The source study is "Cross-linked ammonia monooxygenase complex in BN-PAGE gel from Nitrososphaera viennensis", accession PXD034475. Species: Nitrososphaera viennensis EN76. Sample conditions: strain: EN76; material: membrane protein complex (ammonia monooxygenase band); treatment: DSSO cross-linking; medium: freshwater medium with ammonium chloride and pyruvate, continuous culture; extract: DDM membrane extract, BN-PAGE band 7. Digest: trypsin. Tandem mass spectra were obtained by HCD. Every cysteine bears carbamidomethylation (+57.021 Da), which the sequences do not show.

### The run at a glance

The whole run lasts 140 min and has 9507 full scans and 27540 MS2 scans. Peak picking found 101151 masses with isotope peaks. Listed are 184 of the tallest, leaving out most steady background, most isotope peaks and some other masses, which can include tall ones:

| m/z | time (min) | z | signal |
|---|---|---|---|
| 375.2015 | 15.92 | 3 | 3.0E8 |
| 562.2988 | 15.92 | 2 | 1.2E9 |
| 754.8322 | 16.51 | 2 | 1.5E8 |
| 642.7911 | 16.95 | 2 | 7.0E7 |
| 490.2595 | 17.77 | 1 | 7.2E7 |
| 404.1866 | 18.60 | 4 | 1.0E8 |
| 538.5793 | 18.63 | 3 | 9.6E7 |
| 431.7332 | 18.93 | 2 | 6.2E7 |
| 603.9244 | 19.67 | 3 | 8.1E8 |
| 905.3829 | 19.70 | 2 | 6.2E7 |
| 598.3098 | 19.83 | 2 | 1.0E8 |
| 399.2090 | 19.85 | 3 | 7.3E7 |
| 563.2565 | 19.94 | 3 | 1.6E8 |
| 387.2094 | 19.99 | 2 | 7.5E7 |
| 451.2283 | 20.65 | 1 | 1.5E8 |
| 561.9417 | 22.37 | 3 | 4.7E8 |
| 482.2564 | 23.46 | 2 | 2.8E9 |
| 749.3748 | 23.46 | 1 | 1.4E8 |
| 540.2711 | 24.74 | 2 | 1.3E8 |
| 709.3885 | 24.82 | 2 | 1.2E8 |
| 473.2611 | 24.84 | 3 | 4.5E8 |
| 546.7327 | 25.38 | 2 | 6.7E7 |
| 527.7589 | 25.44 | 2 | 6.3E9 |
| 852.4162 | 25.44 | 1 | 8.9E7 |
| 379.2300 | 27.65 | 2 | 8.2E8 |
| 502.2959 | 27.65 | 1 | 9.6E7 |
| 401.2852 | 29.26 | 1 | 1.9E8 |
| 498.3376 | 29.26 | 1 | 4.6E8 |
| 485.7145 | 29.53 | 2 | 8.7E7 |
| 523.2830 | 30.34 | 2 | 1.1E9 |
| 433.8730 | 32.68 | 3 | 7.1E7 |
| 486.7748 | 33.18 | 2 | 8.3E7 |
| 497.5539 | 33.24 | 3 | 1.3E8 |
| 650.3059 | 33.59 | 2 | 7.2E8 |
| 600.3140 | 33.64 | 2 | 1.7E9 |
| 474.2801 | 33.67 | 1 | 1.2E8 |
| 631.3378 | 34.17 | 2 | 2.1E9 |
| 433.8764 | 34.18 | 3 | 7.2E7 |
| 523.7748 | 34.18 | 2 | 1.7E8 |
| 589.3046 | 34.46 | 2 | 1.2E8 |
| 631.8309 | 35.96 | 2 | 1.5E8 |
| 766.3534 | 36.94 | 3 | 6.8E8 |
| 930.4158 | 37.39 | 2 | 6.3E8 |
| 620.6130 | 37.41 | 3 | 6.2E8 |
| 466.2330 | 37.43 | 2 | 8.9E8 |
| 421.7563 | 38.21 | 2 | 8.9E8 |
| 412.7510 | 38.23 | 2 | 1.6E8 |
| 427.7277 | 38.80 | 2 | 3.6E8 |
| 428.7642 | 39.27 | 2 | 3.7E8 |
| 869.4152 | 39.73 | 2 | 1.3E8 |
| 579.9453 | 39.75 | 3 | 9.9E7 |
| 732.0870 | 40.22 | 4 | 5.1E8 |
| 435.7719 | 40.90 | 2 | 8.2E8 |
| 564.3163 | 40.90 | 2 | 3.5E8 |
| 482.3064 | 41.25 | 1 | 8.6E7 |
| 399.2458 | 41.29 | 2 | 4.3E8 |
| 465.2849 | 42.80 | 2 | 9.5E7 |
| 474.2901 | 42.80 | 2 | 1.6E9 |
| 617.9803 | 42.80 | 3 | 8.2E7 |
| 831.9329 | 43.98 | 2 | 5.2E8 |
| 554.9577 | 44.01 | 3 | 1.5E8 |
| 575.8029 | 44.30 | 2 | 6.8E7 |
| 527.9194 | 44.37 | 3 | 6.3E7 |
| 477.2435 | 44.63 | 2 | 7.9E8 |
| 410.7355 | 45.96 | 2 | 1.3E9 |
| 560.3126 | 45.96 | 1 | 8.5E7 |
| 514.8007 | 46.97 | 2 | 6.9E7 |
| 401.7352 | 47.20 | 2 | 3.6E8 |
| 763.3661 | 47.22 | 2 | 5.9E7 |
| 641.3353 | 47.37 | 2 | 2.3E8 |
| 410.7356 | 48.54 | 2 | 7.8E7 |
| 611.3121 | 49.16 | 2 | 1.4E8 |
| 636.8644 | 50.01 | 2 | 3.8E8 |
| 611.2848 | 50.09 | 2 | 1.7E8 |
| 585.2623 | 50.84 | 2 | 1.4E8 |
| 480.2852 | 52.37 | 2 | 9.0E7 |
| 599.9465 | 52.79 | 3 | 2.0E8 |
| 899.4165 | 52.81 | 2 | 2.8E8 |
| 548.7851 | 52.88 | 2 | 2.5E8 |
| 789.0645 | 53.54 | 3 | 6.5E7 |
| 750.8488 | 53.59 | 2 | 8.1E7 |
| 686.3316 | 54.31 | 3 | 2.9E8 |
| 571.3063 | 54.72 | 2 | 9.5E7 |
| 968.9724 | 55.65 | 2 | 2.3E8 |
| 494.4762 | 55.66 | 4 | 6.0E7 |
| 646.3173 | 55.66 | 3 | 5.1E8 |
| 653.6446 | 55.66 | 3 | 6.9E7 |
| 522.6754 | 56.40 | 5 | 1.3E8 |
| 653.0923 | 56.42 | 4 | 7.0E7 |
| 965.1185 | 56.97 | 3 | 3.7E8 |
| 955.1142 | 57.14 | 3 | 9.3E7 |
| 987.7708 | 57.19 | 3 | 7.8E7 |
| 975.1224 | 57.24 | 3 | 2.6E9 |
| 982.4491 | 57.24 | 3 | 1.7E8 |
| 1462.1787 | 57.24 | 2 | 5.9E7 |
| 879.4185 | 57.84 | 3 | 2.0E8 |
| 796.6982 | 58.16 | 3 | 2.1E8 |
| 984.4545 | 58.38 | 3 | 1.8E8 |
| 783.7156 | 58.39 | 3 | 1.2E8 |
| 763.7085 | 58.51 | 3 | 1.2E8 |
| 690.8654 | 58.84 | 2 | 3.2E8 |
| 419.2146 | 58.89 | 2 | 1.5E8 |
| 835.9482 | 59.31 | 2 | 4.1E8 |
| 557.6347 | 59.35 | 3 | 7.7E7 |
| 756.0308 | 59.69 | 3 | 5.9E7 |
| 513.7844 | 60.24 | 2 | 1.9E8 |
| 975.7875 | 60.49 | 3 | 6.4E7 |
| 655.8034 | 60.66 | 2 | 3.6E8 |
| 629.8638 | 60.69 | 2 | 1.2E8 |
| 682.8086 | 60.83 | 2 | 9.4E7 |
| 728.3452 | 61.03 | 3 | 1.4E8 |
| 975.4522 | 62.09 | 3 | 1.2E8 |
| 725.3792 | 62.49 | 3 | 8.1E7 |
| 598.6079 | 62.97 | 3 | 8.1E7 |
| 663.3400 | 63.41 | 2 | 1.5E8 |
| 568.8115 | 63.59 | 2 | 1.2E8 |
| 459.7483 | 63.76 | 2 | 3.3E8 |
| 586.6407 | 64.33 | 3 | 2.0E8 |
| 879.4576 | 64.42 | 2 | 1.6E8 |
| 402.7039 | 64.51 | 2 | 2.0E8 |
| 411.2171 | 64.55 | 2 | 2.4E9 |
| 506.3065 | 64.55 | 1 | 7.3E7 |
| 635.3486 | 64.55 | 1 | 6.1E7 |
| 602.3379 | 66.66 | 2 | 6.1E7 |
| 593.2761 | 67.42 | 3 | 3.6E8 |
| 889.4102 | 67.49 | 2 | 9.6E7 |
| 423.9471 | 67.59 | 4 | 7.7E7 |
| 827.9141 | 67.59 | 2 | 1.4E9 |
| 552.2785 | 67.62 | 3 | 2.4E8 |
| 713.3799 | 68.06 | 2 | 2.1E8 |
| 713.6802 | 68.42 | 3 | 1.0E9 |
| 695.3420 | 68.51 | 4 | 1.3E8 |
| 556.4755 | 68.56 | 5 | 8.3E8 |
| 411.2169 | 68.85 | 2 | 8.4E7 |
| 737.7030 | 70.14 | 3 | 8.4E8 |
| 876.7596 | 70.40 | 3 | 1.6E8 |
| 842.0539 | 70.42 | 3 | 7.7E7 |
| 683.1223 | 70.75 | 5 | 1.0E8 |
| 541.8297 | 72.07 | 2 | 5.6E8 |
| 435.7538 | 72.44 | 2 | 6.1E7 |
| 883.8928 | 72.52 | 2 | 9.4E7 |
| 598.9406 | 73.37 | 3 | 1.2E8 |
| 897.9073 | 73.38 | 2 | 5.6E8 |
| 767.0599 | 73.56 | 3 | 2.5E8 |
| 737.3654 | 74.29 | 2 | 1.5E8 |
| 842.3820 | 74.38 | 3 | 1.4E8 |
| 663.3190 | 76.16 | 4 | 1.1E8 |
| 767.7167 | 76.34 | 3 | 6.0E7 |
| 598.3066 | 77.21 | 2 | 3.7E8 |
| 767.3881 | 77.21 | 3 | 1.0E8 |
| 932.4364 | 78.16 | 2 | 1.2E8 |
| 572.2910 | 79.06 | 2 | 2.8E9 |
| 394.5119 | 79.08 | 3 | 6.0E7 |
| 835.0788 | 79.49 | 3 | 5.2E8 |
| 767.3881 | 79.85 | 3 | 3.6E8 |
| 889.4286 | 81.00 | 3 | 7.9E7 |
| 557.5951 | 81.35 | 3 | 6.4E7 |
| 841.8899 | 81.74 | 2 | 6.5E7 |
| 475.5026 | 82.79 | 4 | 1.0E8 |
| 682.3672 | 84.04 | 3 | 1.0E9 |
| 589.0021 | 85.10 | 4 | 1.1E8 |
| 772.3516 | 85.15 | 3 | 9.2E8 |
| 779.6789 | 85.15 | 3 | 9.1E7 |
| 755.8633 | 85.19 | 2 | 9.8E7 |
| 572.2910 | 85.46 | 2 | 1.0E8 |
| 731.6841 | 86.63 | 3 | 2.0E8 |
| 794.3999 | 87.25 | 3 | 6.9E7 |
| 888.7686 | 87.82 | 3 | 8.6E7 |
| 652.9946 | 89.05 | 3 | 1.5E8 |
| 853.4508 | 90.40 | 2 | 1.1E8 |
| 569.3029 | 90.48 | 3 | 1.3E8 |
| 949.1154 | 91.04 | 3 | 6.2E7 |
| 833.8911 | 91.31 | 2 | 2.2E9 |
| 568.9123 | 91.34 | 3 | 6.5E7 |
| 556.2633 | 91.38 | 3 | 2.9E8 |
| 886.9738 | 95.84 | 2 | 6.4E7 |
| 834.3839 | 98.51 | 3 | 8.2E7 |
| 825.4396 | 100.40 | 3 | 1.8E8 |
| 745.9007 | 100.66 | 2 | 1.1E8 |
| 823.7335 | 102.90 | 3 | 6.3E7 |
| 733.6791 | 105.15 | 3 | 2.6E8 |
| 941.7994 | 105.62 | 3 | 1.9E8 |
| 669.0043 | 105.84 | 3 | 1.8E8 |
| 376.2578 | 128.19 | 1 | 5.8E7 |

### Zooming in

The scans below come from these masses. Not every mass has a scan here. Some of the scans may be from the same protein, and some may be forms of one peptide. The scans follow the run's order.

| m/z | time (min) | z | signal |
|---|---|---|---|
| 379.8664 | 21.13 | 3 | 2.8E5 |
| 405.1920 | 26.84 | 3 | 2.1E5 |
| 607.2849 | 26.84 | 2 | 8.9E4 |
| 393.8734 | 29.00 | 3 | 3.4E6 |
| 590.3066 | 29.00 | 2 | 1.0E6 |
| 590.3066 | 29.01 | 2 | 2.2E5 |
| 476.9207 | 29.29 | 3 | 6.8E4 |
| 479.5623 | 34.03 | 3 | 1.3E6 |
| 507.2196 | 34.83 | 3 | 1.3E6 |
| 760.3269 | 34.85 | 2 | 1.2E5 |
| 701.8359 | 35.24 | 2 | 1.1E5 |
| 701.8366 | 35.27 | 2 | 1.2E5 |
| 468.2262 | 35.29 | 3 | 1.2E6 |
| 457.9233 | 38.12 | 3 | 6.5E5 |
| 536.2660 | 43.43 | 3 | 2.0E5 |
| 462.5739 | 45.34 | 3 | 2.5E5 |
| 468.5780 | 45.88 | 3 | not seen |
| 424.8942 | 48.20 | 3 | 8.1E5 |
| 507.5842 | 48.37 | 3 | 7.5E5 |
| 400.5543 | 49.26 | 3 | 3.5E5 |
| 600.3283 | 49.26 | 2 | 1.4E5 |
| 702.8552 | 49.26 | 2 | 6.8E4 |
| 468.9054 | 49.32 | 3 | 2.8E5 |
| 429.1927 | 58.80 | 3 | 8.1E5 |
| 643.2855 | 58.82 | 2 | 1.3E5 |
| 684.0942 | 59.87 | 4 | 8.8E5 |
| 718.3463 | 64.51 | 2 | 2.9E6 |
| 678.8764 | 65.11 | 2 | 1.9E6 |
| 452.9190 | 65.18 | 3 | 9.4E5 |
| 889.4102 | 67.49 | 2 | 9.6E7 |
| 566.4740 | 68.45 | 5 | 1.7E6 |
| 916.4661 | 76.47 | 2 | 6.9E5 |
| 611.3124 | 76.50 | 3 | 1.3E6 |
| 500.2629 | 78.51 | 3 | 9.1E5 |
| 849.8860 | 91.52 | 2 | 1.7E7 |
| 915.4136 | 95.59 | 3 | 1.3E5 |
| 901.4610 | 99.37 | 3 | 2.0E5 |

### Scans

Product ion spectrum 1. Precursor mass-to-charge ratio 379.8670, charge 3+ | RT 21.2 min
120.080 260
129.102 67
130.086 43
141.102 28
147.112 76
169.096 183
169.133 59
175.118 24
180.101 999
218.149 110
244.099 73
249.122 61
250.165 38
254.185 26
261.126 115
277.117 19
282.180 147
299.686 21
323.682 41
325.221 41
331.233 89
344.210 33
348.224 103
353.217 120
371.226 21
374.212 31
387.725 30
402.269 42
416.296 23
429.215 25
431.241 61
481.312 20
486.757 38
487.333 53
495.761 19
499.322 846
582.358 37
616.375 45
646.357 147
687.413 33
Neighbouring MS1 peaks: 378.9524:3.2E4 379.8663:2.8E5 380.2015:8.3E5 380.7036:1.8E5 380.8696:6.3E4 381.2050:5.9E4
Peptide call: FESSAEAIRK
Est. probability: 0.99
Other contenders: nothing close
From: Helicase domain protein (NVIE_009160, A0A060HNJ9)
Peaks accounted for:
imm. F: 120.080
y1-H2O: 129.102
y1-NH3: 130.086
y1: 147.112
a2: 249.122
b2: 277.117
y5-H2O^2+: 299.686
y6^2+: 344.210
y7^2+: 387.725
y3: 416.296
y8^2+: 431.241
y9-H2O^2+: 486.757
y4: 487.333
y9^2+: 495.761
y5: 616.375
y6: 687.413

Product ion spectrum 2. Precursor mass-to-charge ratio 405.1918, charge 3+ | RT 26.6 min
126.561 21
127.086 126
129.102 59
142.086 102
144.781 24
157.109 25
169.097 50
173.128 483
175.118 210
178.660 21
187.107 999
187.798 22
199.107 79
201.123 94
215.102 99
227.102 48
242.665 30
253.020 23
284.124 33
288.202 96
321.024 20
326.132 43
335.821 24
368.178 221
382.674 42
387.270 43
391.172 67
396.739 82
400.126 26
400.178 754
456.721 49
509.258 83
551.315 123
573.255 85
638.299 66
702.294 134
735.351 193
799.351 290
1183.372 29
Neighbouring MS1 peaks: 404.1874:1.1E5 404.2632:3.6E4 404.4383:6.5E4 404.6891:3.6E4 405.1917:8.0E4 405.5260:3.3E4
Peptide call: DVSLPENM(ox)HR
Est. probability: 0.99
Other contenders: nothing close
From: Stomatin-like protein, putative protease (NVIE_029810, A0A060HP38)
Peaks accounted for:
y1-H2O: 157.109
int(SL-CO): 173.128
y1: 175.118
a2: 187.107
int(PE-CO): 199.107
int(SL): 201.123
b2: 215.102
int(PE): 227.102
b3-H2O: 284.124
y6-CH4SO^2+: 368.178
y6-H2O^2+: 391.172
y6^2+: 400.178
y7^2+: 456.721
y4-CH4SO: 509.258
y4: 573.255
y5-CH4SO: 638.299
y5: 702.294
y6-CH4SO: 735.351
y6: 799.351

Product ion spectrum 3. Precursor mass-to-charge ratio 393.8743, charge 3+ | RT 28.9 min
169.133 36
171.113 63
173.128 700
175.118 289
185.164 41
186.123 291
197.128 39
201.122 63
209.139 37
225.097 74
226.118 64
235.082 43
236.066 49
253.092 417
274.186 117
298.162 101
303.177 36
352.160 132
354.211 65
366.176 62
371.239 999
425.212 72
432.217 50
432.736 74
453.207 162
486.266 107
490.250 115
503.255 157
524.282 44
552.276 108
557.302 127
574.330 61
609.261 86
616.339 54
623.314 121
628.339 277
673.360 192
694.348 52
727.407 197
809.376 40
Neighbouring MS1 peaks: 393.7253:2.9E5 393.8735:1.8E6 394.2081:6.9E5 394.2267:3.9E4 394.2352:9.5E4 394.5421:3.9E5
Peptide call: SLDHVAADPVR
Est. probability: 0.99
Other contenders: nothing close
From: Protein translocase subunit SecY (secY, A0A060HJD1)
Peaks accounted for:
int(PV-CO): 169.133
int(VA): 171.113
a2: 173.128
y1: 175.118
y3^2+: 186.123
int(PV): 197.128
b2: 201.122
int(DH-CO): 225.097
int(DH): 253.092
y2: 274.186
int(DHV): 352.160
y3-NH3: 354.211
int(LDH): 366.176
y3: 371.239
a4: 425.212
y8^2+: 432.736
b4: 453.207
y4: 486.266
y9^2+: 490.250
b10^2+: 503.255
a5: 524.282
b5: 552.276
y5: 557.302
b6: 623.314
y6: 628.339
b7: 694.348
y7: 727.407
b8: 809.376

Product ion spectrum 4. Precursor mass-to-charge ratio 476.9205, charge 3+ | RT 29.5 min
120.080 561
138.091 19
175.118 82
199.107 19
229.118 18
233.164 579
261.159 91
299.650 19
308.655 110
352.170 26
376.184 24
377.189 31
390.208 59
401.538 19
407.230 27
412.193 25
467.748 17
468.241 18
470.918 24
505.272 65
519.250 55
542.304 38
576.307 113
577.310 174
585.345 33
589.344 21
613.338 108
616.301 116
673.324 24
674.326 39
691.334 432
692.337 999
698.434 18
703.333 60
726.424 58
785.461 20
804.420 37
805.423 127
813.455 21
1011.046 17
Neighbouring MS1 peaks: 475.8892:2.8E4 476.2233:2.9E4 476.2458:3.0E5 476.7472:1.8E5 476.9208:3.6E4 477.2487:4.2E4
Peptide call: RNLGTAISPESAGR
Est. probability: 0.99
Other contenders: nothing close
From: CCA-adding enzyme (cca, A0A060HNR9)
Peaks accounted for:
y1: 175.118
y6-H2O^2+: 299.650
y6^2+: 308.655
y7^2+: 352.170
y4: 390.208
b8^2+: 407.230
prec-H2O^3+: 470.918
y5: 519.250
b5: 542.304
a6: 585.345
b6: 613.338
y6: 616.301
y7: 703.333
b7: 726.424
a8: 785.461
b8: 813.455

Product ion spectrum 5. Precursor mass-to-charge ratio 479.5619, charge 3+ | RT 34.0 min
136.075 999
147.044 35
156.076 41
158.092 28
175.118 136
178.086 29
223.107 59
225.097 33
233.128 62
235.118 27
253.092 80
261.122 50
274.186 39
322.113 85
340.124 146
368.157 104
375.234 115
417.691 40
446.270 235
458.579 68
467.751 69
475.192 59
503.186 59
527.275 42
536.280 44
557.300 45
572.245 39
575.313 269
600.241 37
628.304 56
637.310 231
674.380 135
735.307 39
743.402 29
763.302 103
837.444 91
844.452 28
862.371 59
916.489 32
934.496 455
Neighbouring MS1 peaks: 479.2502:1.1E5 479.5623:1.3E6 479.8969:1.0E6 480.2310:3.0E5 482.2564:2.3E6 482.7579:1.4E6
Peptide call: YSDHPYVEATVR
Est. probability: 0.99
Other contenders: nothing close
From: CCA-adding enzyme (cca, A0A060HNR9)
Peaks accounted for:
imm. Y: 136.075
y1-NH3: 158.092
y1: 175.118
a2: 223.107
int(DH-CO): 225.097
int(PY-CO): 233.128
int(HP): 235.118
int(DH): 253.092
int(PY): 261.122
y2: 274.186
int(SDH-H2O): 322.113
int(SDH): 340.124
y3: 375.234
y4: 446.270
y8^2+: 467.751
a4: 475.192
b4: 503.186
y9-H2O^2+: 527.275
y9^2+: 536.280
y5-H2O: 557.300
a5: 572.245
y5: 575.313
b5: 600.241
y11-H2O^2+: 628.304
y11^2+: 637.310
y6: 674.380
a6: 735.307
b6: 763.302
y7: 837.444
b7: 862.371
y8-H2O: 916.489
y8: 934.496

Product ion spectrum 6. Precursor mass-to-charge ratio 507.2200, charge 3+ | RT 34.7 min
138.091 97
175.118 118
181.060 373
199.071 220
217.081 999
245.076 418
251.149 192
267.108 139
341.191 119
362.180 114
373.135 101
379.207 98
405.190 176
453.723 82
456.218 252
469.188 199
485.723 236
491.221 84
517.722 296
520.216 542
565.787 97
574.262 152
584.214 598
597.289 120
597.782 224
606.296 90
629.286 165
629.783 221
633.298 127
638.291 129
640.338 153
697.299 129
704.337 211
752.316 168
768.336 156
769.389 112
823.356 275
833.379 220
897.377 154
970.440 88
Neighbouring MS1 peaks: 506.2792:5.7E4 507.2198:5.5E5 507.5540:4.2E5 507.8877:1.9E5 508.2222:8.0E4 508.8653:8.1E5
Peptide call: DEQLHEAIDM(ox)M(ox)R
Est. probability: 0.99
Other contenders: nothing close
From: Putative transcriptional regulator, XRE family (NVIE_0541, A0A060HGL8)
Peaks accounted for:
y1: 175.118
a2: 217.081
b2: 245.076
int(LH): 251.149
int(HE): 267.108
b3: 373.135
int(QLH): 379.207
y3-CH4SO: 405.190
y3: 469.188
y8-CH4SO^2+: 485.723
y8^2+: 517.722
y4-CH4SO: 520.216
y9^2+: 574.262
y4: 584.214
y10-CH4SO^2+: 606.296
y10-H2O^2+: 629.286
y10-NH3^2+: 629.783
y5-CH4SO: 633.298
y10^2+: 638.291
y5: 697.299
y6-CH4SO: 704.337
b6: 752.316
y6: 768.336
b7: 823.356
y7-CH4SO: 833.379
y7: 897.377
y8-CH4SO: 970.440

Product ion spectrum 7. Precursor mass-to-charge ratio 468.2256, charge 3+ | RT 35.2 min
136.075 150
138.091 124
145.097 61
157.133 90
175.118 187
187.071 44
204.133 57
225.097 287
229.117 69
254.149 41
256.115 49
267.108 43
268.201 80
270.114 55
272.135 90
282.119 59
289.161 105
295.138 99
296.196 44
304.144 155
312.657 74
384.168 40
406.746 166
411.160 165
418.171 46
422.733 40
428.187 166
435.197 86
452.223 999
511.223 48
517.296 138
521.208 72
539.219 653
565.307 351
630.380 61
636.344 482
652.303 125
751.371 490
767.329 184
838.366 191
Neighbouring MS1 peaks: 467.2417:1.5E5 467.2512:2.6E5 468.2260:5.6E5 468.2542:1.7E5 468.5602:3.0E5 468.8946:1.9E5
Peptide call: SHGEQIDAIYNR
Est. probability: 0.99
Other contenders: nothing close
From: Rad50/SbcC-type AAA domain-containing protein (NVIE_009080, A0A060HHU9)
Peaks accounted for:
imm. Y: 136.075
y1: 175.118
int(GE): 187.071
b2: 225.097
int(ID): 229.117
b5^2+: 270.114
y2-NH3: 272.135
b3: 282.119
y2: 289.161
b7^2+: 384.168
b4: 411.160
y3-NH3: 435.197
y3: 452.223
a5: 511.223
b5-H2O: 521.208
b5: 539.219
y4: 565.307
y5: 636.344
b6: 652.303
y6: 751.371
b7: 767.329
b8: 838.366

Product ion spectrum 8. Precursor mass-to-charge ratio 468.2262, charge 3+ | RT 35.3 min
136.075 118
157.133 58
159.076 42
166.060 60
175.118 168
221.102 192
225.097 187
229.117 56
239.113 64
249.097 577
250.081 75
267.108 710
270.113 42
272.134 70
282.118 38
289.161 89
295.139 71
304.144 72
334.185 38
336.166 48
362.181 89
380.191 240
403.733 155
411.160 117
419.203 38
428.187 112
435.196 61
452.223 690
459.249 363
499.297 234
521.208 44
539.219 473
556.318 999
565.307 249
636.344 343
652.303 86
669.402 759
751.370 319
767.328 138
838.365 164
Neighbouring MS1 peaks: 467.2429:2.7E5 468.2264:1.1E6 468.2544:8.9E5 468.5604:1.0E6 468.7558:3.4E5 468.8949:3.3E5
Same precursor as scan 7 and at about the same time. Recurring here: scan 7's b7, b8, y1, y2, y3, y4, y5 and y6.
Peptide call: SHGEQIDAIYNR
Est. probability: 0.99
Other contenders: nothing close
From: Rad50/SbcC-type AAA domain-containing protein (NVIE_009080, A0A060HHU9)
Peaks accounted for:
imm. Y: 136.075
y1: 175.118
b2: 225.097
int(ID): 229.117
b5^2+: 270.113
y2-NH3: 272.134
b3: 282.118
y2: 289.161
b4: 411.160
y3-NH3: 435.196
y3: 452.223
b5-H2O: 521.208
b5: 539.219
y4: 565.307
y5: 636.344
b6: 652.303
y6: 751.370
b7: 767.328
b8: 838.365

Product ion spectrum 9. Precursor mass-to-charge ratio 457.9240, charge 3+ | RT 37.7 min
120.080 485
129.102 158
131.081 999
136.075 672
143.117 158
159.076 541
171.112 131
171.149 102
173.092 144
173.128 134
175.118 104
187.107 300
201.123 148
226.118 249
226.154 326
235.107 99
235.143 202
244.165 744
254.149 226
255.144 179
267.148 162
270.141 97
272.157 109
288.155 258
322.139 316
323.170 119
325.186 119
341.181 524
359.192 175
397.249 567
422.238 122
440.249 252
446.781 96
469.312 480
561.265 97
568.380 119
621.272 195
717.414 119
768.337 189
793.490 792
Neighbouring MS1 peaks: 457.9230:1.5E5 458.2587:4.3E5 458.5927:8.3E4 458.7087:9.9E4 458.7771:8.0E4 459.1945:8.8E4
Peptide call: SASAYVPQVPKPK
Est. probability: 0.99
Other contenders: nothing close
From: Protein translocase subunit SecY (secY, A0A060HJD1)
Peaks accounted for:
y1-H2O: 129.102
a2: 131.081
imm. Y: 136.075
b2: 159.076
int(PQ): 226.118
y2-H2O: 226.154
int(AY): 235.107
y2: 244.165
int(SAY): 322.139
int(VPQ): 325.186
y7^2+: 397.249
int(PQVP): 422.238
y8^2+: 446.781
y4: 469.312
b6-H2O: 561.265
y5: 568.380
y7: 793.490

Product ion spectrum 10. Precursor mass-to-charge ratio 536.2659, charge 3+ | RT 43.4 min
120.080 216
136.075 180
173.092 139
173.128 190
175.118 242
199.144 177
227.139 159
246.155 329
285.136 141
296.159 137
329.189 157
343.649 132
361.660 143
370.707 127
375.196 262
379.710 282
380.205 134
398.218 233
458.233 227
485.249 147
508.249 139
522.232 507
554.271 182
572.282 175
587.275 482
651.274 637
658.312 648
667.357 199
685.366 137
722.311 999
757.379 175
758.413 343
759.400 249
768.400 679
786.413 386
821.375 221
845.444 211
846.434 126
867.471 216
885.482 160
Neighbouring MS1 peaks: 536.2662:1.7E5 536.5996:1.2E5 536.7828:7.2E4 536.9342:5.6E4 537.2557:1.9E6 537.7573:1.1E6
Peptide call: FLHSSITVAEM(ox)EAR
Est. probability: 0.99
Other contenders: nothing close
From: ABC efflux transporter, permease protein (NVIE_019690, A0A060HM10)
Peaks accounted for:
imm. F: 120.080
y1: 175.118
y2: 246.155
y6^2+: 361.660
y3: 375.196
b3-H2O: 380.205
b3: 398.218
y4-CH4SO: 458.233
b4: 485.249
y4: 522.232
b5-H2O: 554.271
b5: 572.282
y5-CH4SO: 587.275
y5: 651.274
y6-CH4SO: 658.312
b6-H2O: 667.357
b6: 685.366
y6: 722.311
y7-CH4SO: 757.379
a7: 758.413
b7-H2O: 768.400
b7: 786.413
y7: 821.375
b8-H2O: 867.471
b8: 885.482

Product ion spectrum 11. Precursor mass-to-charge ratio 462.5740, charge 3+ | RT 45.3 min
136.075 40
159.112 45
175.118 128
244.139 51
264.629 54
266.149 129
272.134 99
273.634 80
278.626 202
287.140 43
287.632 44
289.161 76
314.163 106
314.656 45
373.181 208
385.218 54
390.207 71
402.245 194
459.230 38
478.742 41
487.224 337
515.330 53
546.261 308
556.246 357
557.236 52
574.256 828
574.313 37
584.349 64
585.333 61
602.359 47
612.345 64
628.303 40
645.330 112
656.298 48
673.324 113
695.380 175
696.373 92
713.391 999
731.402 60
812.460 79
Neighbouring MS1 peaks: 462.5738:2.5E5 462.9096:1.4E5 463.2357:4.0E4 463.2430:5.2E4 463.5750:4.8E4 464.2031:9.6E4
Peptide call: RSENSVE(-h2o)SLLNR
Est. probability: 0.85
Other contenders: nothing close
From: Protein translocase subunit SecY (secY, A0A060HJD1)
Peaks accounted for:
y1: 175.118
b2: 244.139
y2-NH3: 272.134
b5-H2O^2+: 278.626
b5^2+: 287.632
y2: 289.161
b3: 373.181
y3-NH3: 385.218
y3: 402.245
a4: 459.230
b4: 487.224
y4: 515.330
a5: 546.261
b5-H2O: 556.246
b5: 574.256
y5-H2O: 584.349
y5-NH3: 585.333
y5: 602.359
a6: 645.330
b6-NH3: 656.298
b6: 673.324
y6-H2O: 695.380
y6: 713.391
y7: 812.460

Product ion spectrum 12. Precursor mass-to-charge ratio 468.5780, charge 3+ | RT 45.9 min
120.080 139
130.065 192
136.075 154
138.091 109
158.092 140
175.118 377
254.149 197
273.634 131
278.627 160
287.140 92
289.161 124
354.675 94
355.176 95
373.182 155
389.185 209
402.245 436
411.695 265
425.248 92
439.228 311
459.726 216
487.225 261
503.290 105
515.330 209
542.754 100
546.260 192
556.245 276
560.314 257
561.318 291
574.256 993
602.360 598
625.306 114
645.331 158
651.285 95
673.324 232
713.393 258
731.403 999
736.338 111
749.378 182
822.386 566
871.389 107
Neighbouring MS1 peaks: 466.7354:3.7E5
Relative to scan 11, the neutral mass is about 18.01 Da heavier. The peaks in common include scan 11's b4, b5, b6, y1, y2, y3, y4 and y5. Shifted by that mass: scan 11's y6 to 731.403.
Peptide call: RSENSVESLLNR
Est. probability: 0.99
Other contenders: nothing close
From: Protein translocase subunit SecY (secY, A0A060HJD1)
Peaks accounted for:
y1-NH3: 158.092
y1: 175.118
b5-H2O^2+: 278.627
y2: 289.161
b3: 373.182
y3: 402.245
b4: 487.225
y4: 515.330
a5: 546.260
b5-H2O: 556.245
b5: 574.256
y5: 602.360
a6: 645.331
b6: 673.324
y6-H2O: 713.393
y6: 731.403
b8-H2O: 871.389

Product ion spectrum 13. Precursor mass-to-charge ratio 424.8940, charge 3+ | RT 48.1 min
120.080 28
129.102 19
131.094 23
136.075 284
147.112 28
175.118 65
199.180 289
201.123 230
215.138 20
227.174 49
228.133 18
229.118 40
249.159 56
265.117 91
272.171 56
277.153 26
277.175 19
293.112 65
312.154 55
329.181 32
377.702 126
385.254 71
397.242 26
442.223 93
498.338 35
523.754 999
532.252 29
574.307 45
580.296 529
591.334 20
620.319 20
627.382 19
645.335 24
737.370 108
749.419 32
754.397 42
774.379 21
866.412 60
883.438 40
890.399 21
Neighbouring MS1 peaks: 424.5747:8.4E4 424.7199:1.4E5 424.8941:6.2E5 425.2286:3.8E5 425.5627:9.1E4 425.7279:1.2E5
Peptide call: LLYEYYRPR
Est. probability: 0.99
Other contenders: nothing close
From: Helicase domain protein (NVIE_009160, A0A060HNJ9)
Peaks accounted for:
imm. Y: 136.075
y1: 175.118
a2: 199.180
b2: 227.174
int(LY-CO): 249.159
int(YE-CO): 265.117
y2: 272.171
int(LY): 277.153
int(YE): 293.112
y5^2+: 377.702
y6^2+: 442.223
y7^2+: 523.754
y4-NH3: 574.307
y8^2+: 580.296
y4: 591.334
y5-NH3: 737.370
y5: 754.397
y6-NH3: 866.412
y6: 883.438

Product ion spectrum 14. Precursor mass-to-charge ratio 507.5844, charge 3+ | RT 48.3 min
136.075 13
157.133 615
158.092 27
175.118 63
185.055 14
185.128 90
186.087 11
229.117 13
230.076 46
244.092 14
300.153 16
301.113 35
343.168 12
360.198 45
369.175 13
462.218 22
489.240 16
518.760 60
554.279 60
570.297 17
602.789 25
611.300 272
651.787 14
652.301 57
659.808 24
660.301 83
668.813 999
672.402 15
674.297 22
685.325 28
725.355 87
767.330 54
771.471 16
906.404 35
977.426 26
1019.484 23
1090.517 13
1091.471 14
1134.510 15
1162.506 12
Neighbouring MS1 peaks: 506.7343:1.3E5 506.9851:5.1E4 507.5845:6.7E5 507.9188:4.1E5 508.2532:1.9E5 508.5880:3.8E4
Peptide call: AIDNALRDYENAR
Est. probability: 0.99
Other contenders: nothing close
From: Rad50/SbcC-type AAA domain-containing protein (NVIE_009080, A0A060HHU9)
Peaks accounted for:
imm. Y: 136.075
a2: 157.133
y1-NH3: 158.092
y1: 175.118
b2: 185.128
int(NA): 186.087
int(ID): 229.117
int(DN): 230.076
int(EN): 244.092
b3: 300.153
int(DNA): 301.113
y3-NH3: 343.168
y3: 360.198
y7^2+: 462.218
y4: 489.240
y8^2+: 518.760
y9^2+: 554.279
y10-NH3^2+: 602.789
y10^2+: 611.300
y5: 652.301
y11-H2O^2+: 659.808
y11-NH3^2+: 660.301
y11^2+: 668.813
y12^2+: 725.355
y6: 767.330
y7-NH3: 906.404
y8-NH3: 1019.484
y9-NH3: 1090.517

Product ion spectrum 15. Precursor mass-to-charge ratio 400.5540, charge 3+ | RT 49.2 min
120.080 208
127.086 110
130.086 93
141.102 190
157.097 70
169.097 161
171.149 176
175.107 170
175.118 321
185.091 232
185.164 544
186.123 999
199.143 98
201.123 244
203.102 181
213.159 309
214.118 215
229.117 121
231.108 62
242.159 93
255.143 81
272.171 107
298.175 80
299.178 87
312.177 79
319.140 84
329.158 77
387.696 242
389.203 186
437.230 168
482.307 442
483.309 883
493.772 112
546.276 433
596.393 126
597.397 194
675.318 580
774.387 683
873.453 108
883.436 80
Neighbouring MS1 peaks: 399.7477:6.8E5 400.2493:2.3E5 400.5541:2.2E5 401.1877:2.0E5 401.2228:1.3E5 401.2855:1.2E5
Peptide call: NVLVVEFSHR
Est. probability: 0.99
Other contenders: nothing close
From: CCA-adding enzyme (cca, A0A060HNR9)
Peaks accounted for:
imm. F: 120.080
int(VV-CO): 171.149
y1: 175.118
int(VL-CO): 185.164
a2: 186.123
int(VV): 199.143
int(VE-CO): 201.123
int(VL): 213.159
b2: 214.118
int(VE): 229.117
y2: 312.177
y5-H2O^2+: 329.158
y6^2+: 387.696
y7^2+: 437.230
y8^2+: 493.772
y4: 546.276
y5: 675.318
y6: 774.387
y7: 873.453

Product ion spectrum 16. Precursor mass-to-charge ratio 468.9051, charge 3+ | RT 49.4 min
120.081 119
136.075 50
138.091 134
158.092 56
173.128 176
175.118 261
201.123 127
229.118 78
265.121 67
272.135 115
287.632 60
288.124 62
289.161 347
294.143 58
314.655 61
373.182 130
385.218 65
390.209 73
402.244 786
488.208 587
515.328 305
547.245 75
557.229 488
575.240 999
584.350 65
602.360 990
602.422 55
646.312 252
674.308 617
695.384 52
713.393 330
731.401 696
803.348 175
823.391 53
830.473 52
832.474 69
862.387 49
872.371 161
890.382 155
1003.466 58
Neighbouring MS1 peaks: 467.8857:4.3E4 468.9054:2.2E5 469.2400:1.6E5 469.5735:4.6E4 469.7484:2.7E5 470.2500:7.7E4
Compared with scan 12, the neutral mass is about 0.98 Da heavier. Recurring here: that scan's b3, y1, y2, y3, y4, y5 and y6. Shifted by that mass: that scan's b4 to 488.208, b5 to 575.240, b6 to 674.308.
Peptide call: RSEN(deam)SVESLLNR
Est. probability: 0.99
Other contenders: nothing close
From: Protein translocase subunit SecY (secY, A0A060HJD1)
Peaks accounted for:
y1-NH3: 158.092
int(SL-CO): 173.128
y1: 175.118
int(SL): 201.123
int(VE): 229.118
y2-NH3: 272.135
b5^2+: 288.124
y2: 289.161
b3: 373.182
y3-NH3: 385.218
y3: 402.244
b4: 488.208
y4: 515.328
a5: 547.245
b5-H2O: 557.229
b5: 575.240
y5-H2O: 584.350
y5: 602.360
a6: 646.312
b6: 674.308
y6-H2O: 713.393
y6: 731.401
b7: 803.348
y7: 830.473
a8: 862.387
b8-H2O: 872.371
b8: 890.382
b9: 1003.466

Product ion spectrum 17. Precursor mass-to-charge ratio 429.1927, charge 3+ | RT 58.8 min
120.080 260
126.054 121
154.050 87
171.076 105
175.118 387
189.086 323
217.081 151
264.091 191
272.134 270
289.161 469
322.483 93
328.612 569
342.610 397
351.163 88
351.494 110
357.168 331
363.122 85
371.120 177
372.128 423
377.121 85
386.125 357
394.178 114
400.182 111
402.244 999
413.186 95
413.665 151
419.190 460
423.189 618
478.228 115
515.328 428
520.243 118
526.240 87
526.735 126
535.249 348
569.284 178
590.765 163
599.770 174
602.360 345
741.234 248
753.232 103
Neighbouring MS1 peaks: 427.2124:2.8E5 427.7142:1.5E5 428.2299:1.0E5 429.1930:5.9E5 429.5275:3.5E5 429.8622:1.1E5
Compared with scan 12, the neutral mass is about 118.16 Da lighter. Recurring here: that scan's y1, y2, y3, y4 and y5.
Peptide call: SENSVESLLNR plus a calcium ion in place of two protons (+37.947 Da), site not determined
Est. probability: 0.90
Other contenders: nothing close
From: Protein translocase subunit SecY (secY, A0A060HJD1)
Peaks accounted for:
y1: 175.118
a2: 189.086
b2: 217.081
y2-NH3: 272.134
y2: 289.161
y9^3+: 357.168
y10^3+: 400.182
y3: 402.244
prec-H2O^3+: 423.189
y8^2+: 478.228
y4: 515.328
y9-H2O^2+: 526.240
y9-NH3^2+: 526.735
y9^2+: 535.249
y10-H2O^2+: 590.765
y10^2+: 599.770
y5: 602.360
b7-H2O: 753.232

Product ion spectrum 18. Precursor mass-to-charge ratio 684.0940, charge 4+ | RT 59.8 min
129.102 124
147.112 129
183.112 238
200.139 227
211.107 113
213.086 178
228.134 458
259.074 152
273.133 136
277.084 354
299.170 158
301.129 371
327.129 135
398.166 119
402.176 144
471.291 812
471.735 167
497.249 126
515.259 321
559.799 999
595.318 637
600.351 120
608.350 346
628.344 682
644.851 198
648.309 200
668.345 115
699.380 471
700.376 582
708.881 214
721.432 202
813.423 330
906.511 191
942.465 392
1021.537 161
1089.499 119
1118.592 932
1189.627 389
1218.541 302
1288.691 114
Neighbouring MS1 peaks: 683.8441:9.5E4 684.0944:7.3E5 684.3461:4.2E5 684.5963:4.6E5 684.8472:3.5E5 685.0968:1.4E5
Peptide call: HYTLIANEM(ox)EVQVAPDNALHPGGIK
Est. probability: 0.99
Other contenders: nothing close
From: Copper-containing nitrite reductase (nirK, A0A060HKX3)
Peaks accounted for:
y1-H2O: 129.102
y1: 147.112
int(VQ-CO): 200.139
int(PD): 213.086
int(VQ): 228.134
int(EM(ox)-H2O): 259.074
a2: 273.133
int(EM(ox)): 277.084
int(IAN): 299.170
b2: 301.129
int(PDN): 327.129
int(APDN): 398.166
b3: 402.176
y5: 471.291
b8^2+: 471.735
b4-H2O: 497.249
b4: 515.259
y11^2+: 559.799
y12^2+: 595.318
a5: 600.351
y6: 608.350
b5: 628.344
y13^2+: 644.851
int(PDNALH): 648.309
b6: 699.380
y14^2+: 708.881
y7: 721.432
b7: 813.423
y9: 906.511
b8: 942.465
y10: 1021.537
b9: 1089.499
y11: 1118.592
y12: 1189.627
b10: 1218.541
y13: 1288.691

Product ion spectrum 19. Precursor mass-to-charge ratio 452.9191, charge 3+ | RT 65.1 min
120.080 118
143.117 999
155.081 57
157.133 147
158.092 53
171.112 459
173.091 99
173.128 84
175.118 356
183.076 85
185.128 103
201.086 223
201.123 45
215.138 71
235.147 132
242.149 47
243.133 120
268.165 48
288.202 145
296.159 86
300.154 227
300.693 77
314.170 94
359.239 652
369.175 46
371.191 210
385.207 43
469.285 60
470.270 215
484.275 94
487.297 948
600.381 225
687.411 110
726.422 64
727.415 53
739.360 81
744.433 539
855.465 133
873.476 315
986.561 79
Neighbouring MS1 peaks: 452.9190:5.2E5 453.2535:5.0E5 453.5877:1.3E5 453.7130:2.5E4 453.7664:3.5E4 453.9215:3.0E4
Peptide call: AVEALEGSLQAIR
Est. probability: 0.99
Other contenders: nothing close
From: Rad50/SbcC-type AAA domain-containing protein (NVIE_009080, A0A060HHU9)
Peaks accounted for:
a2: 143.117
int(AL-CO): 157.133
y1-NH3: 158.092
b2: 171.112
int(EA-CO): 173.091
int(SL-CO): 173.128
y1: 175.118
int(EA-H2O): 183.076
int(AL): 185.128
int(EA): 201.086
int(SL): 201.123
int(LE-CO): 215.138
int(LQ): 242.149
int(LE): 243.133
y2: 288.202
int(EAL-H2O): 296.159
b3: 300.154
y5^2+: 300.693
int(EAL): 314.170
y3: 359.239
b4: 371.191
y4-H2O: 469.285
y4-NH3: 470.270
b5: 484.275
y4: 487.297
y5: 600.381
y6: 687.411
y7-H2O: 726.422
b8-H2O: 739.360
y7: 744.433
y8-H2O: 855.465
y8: 873.476
y9: 986.561

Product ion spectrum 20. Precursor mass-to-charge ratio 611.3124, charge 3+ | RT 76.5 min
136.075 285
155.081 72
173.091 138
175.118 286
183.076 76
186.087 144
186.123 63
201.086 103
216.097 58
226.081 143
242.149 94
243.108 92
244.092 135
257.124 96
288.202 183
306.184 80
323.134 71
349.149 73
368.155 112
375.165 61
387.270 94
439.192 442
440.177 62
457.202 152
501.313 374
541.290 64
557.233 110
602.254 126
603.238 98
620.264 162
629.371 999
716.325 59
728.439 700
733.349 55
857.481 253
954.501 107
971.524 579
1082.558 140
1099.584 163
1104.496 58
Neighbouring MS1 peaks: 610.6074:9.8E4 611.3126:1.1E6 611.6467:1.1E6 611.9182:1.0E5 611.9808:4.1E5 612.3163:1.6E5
Peptide call: EAANAYLQNEVQNVIR
Est. probability: 0.99
Other contenders: nothing close
From: Rad50/SbcC-type AAA domain-containing protein (NVIE_009080, A0A060HHU9)
Peaks accounted for:
imm. Y: 136.075
a2: 173.091
y1: 175.118
b2-H2O: 183.076
int(AN): 186.087
b2: 201.086
int(NE-CO): 216.097
int(NE-H2O): 226.081
int(LQ): 242.149
int(QN): 243.108
int(NE): 244.092
int(AAN): 257.124
y2: 288.202
int(NAY): 349.149
b4-H2O: 368.155
y3: 387.270
b5-H2O: 439.192
b5-NH3: 440.177
b5: 457.202
y4: 501.313
y9-H2O^2+: 541.290
b6-H2O: 602.254
b6-NH3: 603.238
b6: 620.264
y5: 629.371
b7-NH3: 716.325
y6: 728.439
b7: 733.349
y7: 857.481
y8-NH3: 954.501
y8: 971.524
y9-NH3: 1082.558
y9: 1099.584
b10: 1104.496

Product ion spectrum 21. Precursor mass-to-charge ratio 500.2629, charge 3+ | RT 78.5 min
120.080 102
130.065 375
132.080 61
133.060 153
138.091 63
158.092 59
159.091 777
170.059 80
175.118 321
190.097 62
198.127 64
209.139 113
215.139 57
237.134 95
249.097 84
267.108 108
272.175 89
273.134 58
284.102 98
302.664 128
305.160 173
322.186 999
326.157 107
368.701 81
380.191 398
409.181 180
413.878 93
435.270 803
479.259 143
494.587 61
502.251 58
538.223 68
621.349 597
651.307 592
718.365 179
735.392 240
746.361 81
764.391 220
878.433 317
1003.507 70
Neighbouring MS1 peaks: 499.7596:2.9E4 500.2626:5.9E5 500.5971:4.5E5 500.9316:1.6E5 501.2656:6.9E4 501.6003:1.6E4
Peptide call: IEHVGDINWIFR
Est. probability: 0.99
Other contenders: nothing close
From: Helicase domain protein (NVIE_009160, A0A060HNJ9)
Peaks accounted for:
imm. F: 120.080
y1-NH3: 158.092
imm. W: 159.091
y1: 175.118
int(HV-CO): 209.139
a2: 215.139
int(HV): 237.134
int(EH-H2O): 249.097
int(EH): 267.108
y4-NH3^2+: 302.664
y2-NH3: 305.160
y2: 322.186
b6^2+: 326.157
b3: 380.191
int(HVGD): 409.181
y3: 435.270
b4: 479.259
prec-NH3^3+: 494.587
y8-NH3^2+: 502.251
y4: 621.349
b6: 651.307
y5-NH3: 718.365
y5: 735.392
b7: 764.391
b8: 878.433

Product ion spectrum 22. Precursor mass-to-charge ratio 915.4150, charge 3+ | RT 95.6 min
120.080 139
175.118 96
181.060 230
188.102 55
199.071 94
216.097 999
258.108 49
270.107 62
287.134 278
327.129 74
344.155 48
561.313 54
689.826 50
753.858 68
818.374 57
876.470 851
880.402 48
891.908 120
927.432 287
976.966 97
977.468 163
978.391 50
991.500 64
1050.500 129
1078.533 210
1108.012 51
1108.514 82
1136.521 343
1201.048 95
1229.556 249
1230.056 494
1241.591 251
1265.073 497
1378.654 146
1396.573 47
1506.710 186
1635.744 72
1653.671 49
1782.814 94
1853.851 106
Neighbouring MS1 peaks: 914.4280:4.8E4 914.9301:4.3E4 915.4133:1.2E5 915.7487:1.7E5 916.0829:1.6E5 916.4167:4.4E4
Peptide call: SQAGEGDFVAFEGAHYSDPAFSWLR
Est. probability: 0.99
Other contenders: nothing close
From: Putative quinoprotein glucose/ sorbosone dehydrogenase (NVIE_005600, A0A060HHD1)
Peaks accounted for:
imm. F: 120.080
y1: 175.118
a2: 188.102
b2-NH3: 199.071
b2: 216.097
int(AGE): 258.108
b3-NH3: 270.107
b3: 287.134
b4-NH3: 327.129
b4: 344.155
y4: 561.313
y11^2+: 689.826
y13^2+: 753.858
y14^2+: 818.374
y7: 876.470
y15^2+: 891.908
y16^2+: 927.432
y17^2+: 976.966
y17^2+ isotope: 977.468
y8: 991.500
y18^2+: 1050.500
y9: 1078.533
y19^2+: 1108.012
y19^2+ isotope: 1108.514
y20^2+: 1136.521
y21^2+: 1201.048
y22^2+: 1229.556
y22^2+ isotope: 1230.056
y10: 1241.591
y23^2+: 1265.073
y11: 1378.654
y13: 1506.710
y14: 1635.744
y15: 1782.814
y16: 1853.851

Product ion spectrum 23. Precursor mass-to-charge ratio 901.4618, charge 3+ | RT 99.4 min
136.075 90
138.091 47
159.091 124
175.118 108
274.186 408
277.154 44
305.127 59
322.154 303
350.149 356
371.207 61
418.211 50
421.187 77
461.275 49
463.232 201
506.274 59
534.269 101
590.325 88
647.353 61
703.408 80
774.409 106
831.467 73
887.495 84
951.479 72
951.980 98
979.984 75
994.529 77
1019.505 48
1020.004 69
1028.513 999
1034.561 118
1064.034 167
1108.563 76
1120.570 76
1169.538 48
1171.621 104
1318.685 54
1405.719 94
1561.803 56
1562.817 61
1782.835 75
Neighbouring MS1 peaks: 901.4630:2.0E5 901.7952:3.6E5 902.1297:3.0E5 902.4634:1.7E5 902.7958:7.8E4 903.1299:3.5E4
Peptide call: WYILAPGPNEGVSFHFISGQIDVR
Est. probability: 0.99
Other contenders: nothing close
From: Copper-containing nitrite reductase (nirK, A0A060HKX3)
Peaks accounted for:
imm. Y: 136.075
imm. W: 159.091
y1: 175.118
y2: 274.186
int(YI): 277.154
a2: 322.154
b2: 350.149
y3-H2O: 371.207
int(YILA): 461.275
b3: 463.232
b5: 647.353
y7: 774.409
y8: 887.495
y17^2+: 951.479
y17^2+ isotope: 951.980
y18^2+: 979.984
y19-H2O^2+: 1019.505
y19-NH3^2+: 1020.004
y19^2+: 1028.513
y9: 1034.561
y20^2+: 1064.034
y21^2+: 1120.570
y10: 1171.621
y11: 1318.685
y12: 1405.719
y14: 1561.803
y14 isotope: 1562.817

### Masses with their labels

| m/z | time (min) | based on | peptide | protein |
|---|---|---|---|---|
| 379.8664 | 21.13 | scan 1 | FESSAEAIRK | Helicase domain protein (A0A060HNJ9) |
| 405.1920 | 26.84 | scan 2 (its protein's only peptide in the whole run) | DVSLPENM(ox)HR | Stomatin-like protein, putative protease (A0A060HP38) (rests on one peptide) |
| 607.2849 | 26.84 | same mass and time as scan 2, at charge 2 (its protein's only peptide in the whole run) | DVSLPENM(ox)HR | Stomatin-like protein, putative protease (A0A060HP38) (rests on one peptide) |
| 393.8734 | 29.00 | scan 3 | SLDHVAADPVR | secY |
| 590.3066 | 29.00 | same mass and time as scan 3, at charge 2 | SLDHVAADPVR | secY |
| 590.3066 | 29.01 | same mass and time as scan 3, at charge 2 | SLDHVAADPVR | secY |
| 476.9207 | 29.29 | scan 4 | RNLGTAISPESAGR | cca |
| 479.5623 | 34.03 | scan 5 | YSDHPYVEATVR | cca |
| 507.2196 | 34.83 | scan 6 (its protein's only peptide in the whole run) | DEQLHEAIDM(ox)M(ox)R | Putative transcriptional regulator, XRE family (A0A060HGL8) (rests on one peptide) |
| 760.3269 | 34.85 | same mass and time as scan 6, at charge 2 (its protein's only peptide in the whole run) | DEQLHEAIDM(ox)M(ox)R | Putative transcriptional regulator, XRE family (A0A060HGL8) (rests on one peptide) |
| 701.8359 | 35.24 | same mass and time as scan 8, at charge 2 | SHGEQIDAIYNR | Rad50/SbcC-type AAA domain-containing protein (A0A060HHU9) |
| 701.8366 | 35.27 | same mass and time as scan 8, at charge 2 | SHGEQIDAIYNR | Rad50/SbcC-type AAA domain-containing protein (A0A060HHU9) |
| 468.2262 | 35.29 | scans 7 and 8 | SHGEQIDAIYNR | Rad50/SbcC-type AAA domain-containing protein (A0A060HHU9) |
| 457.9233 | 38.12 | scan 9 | SASAYVPQVPKPK | secY |
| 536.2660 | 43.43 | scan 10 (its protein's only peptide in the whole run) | FLHSSITVAEM(ox)EAR | ABC efflux transporter, permease protein (A0A060HM10) (rests on one peptide) |
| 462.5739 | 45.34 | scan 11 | RSENSVE(-h2o)SLLNR | secY |
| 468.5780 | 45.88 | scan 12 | RSENSVESLLNR | secY |
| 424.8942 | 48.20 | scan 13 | LLYEYYRPR | Helicase domain protein (A0A060HNJ9) |
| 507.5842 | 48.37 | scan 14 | AIDNALRDYENAR | Rad50/SbcC-type AAA domain-containing protein (A0A060HHU9) |
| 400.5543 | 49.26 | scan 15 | NVLVVEFSHR | cca |
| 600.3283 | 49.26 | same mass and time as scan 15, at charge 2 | NVLVVEFSHR | cca |
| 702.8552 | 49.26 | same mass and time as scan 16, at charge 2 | RSEN(deam)SVESLLNR | secY |
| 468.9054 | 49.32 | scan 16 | RSEN(deam)SVESLLNR | secY |
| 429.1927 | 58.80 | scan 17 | SENSVESLLNR with a calcium ion in place of two protons (+37.947 Da); the site is not settled | secY |
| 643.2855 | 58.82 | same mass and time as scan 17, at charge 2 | SENSVESLLNR plus a calcium ion in place of two protons (+37.947 Da), site not determined | secY |
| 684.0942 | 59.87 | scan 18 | HYTLIANEM(ox)EVQVAPDNALHPGGIK | nirK |
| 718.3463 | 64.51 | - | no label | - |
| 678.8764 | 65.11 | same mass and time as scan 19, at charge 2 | AVEALEGSLQAIR | Rad50/SbcC-type AAA domain-containing protein (A0A060HHU9) |
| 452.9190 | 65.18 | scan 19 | AVEALEGSLQAIR | Rad50/SbcC-type AAA domain-containing protein (A0A060HHU9) |
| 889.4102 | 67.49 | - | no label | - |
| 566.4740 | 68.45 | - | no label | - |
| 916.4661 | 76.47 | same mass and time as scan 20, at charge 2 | EAANAYLQNEVQNVIR | Rad50/SbcC-type AAA domain-containing protein (A0A060HHU9) |
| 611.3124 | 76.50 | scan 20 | EAANAYLQNEVQNVIR | Rad50/SbcC-type AAA domain-containing protein (A0A060HHU9) |
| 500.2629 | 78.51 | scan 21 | IEHVGDINWIFR | Helicase domain protein (A0A060HNJ9) |
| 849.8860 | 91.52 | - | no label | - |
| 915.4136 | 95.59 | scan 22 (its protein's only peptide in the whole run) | SQAGEGDFVAFEGAHYSDPAFSWLR | Putative quinoprotein glucose/ sorbosone dehydrogenase (A0A060HHD1) (rests on one peptide) |
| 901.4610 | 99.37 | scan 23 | WYILAPGPNEGVSFHFISGQIDVR | nirK |

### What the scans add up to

- Scans 1, 13 and 21: 3 peptides of Helicase domain protein (NVIE_009160, A0A060HNJ9). These scans cover residues 155-163, 463-472 and 833-844 of its 1004 residues.
- Scans 3, 9, 11, 12, 16 and 17: 4 peptides of Protein translocase subunit SecY (secY, A0A060HJD1). These scans cover residues 17-29, 345-355 and 401-412 of its 477 residues.
- Scans 4, 5 and 15: 3 peptides of CCA-adding enzyme (cca, A0A060HNR9). These scans cover residues 105-116, 239-252 and 283-292 of its 449 residues.
- Scans 7, 8, 14, 19 and 20: 4 peptides of Rad50/SbcC-type AAA domain-containing protein (NVIE_009080, A0A060HHU9). These scans cover residues 366-378 and 941-981 of its 1120 residues.
- Scans 18 and 23: 2 peptides of Copper-containing nitrite reductase (nirK, A0A060HKX3). These scans cover residues 42-66 and 250-273 of its 380 residues.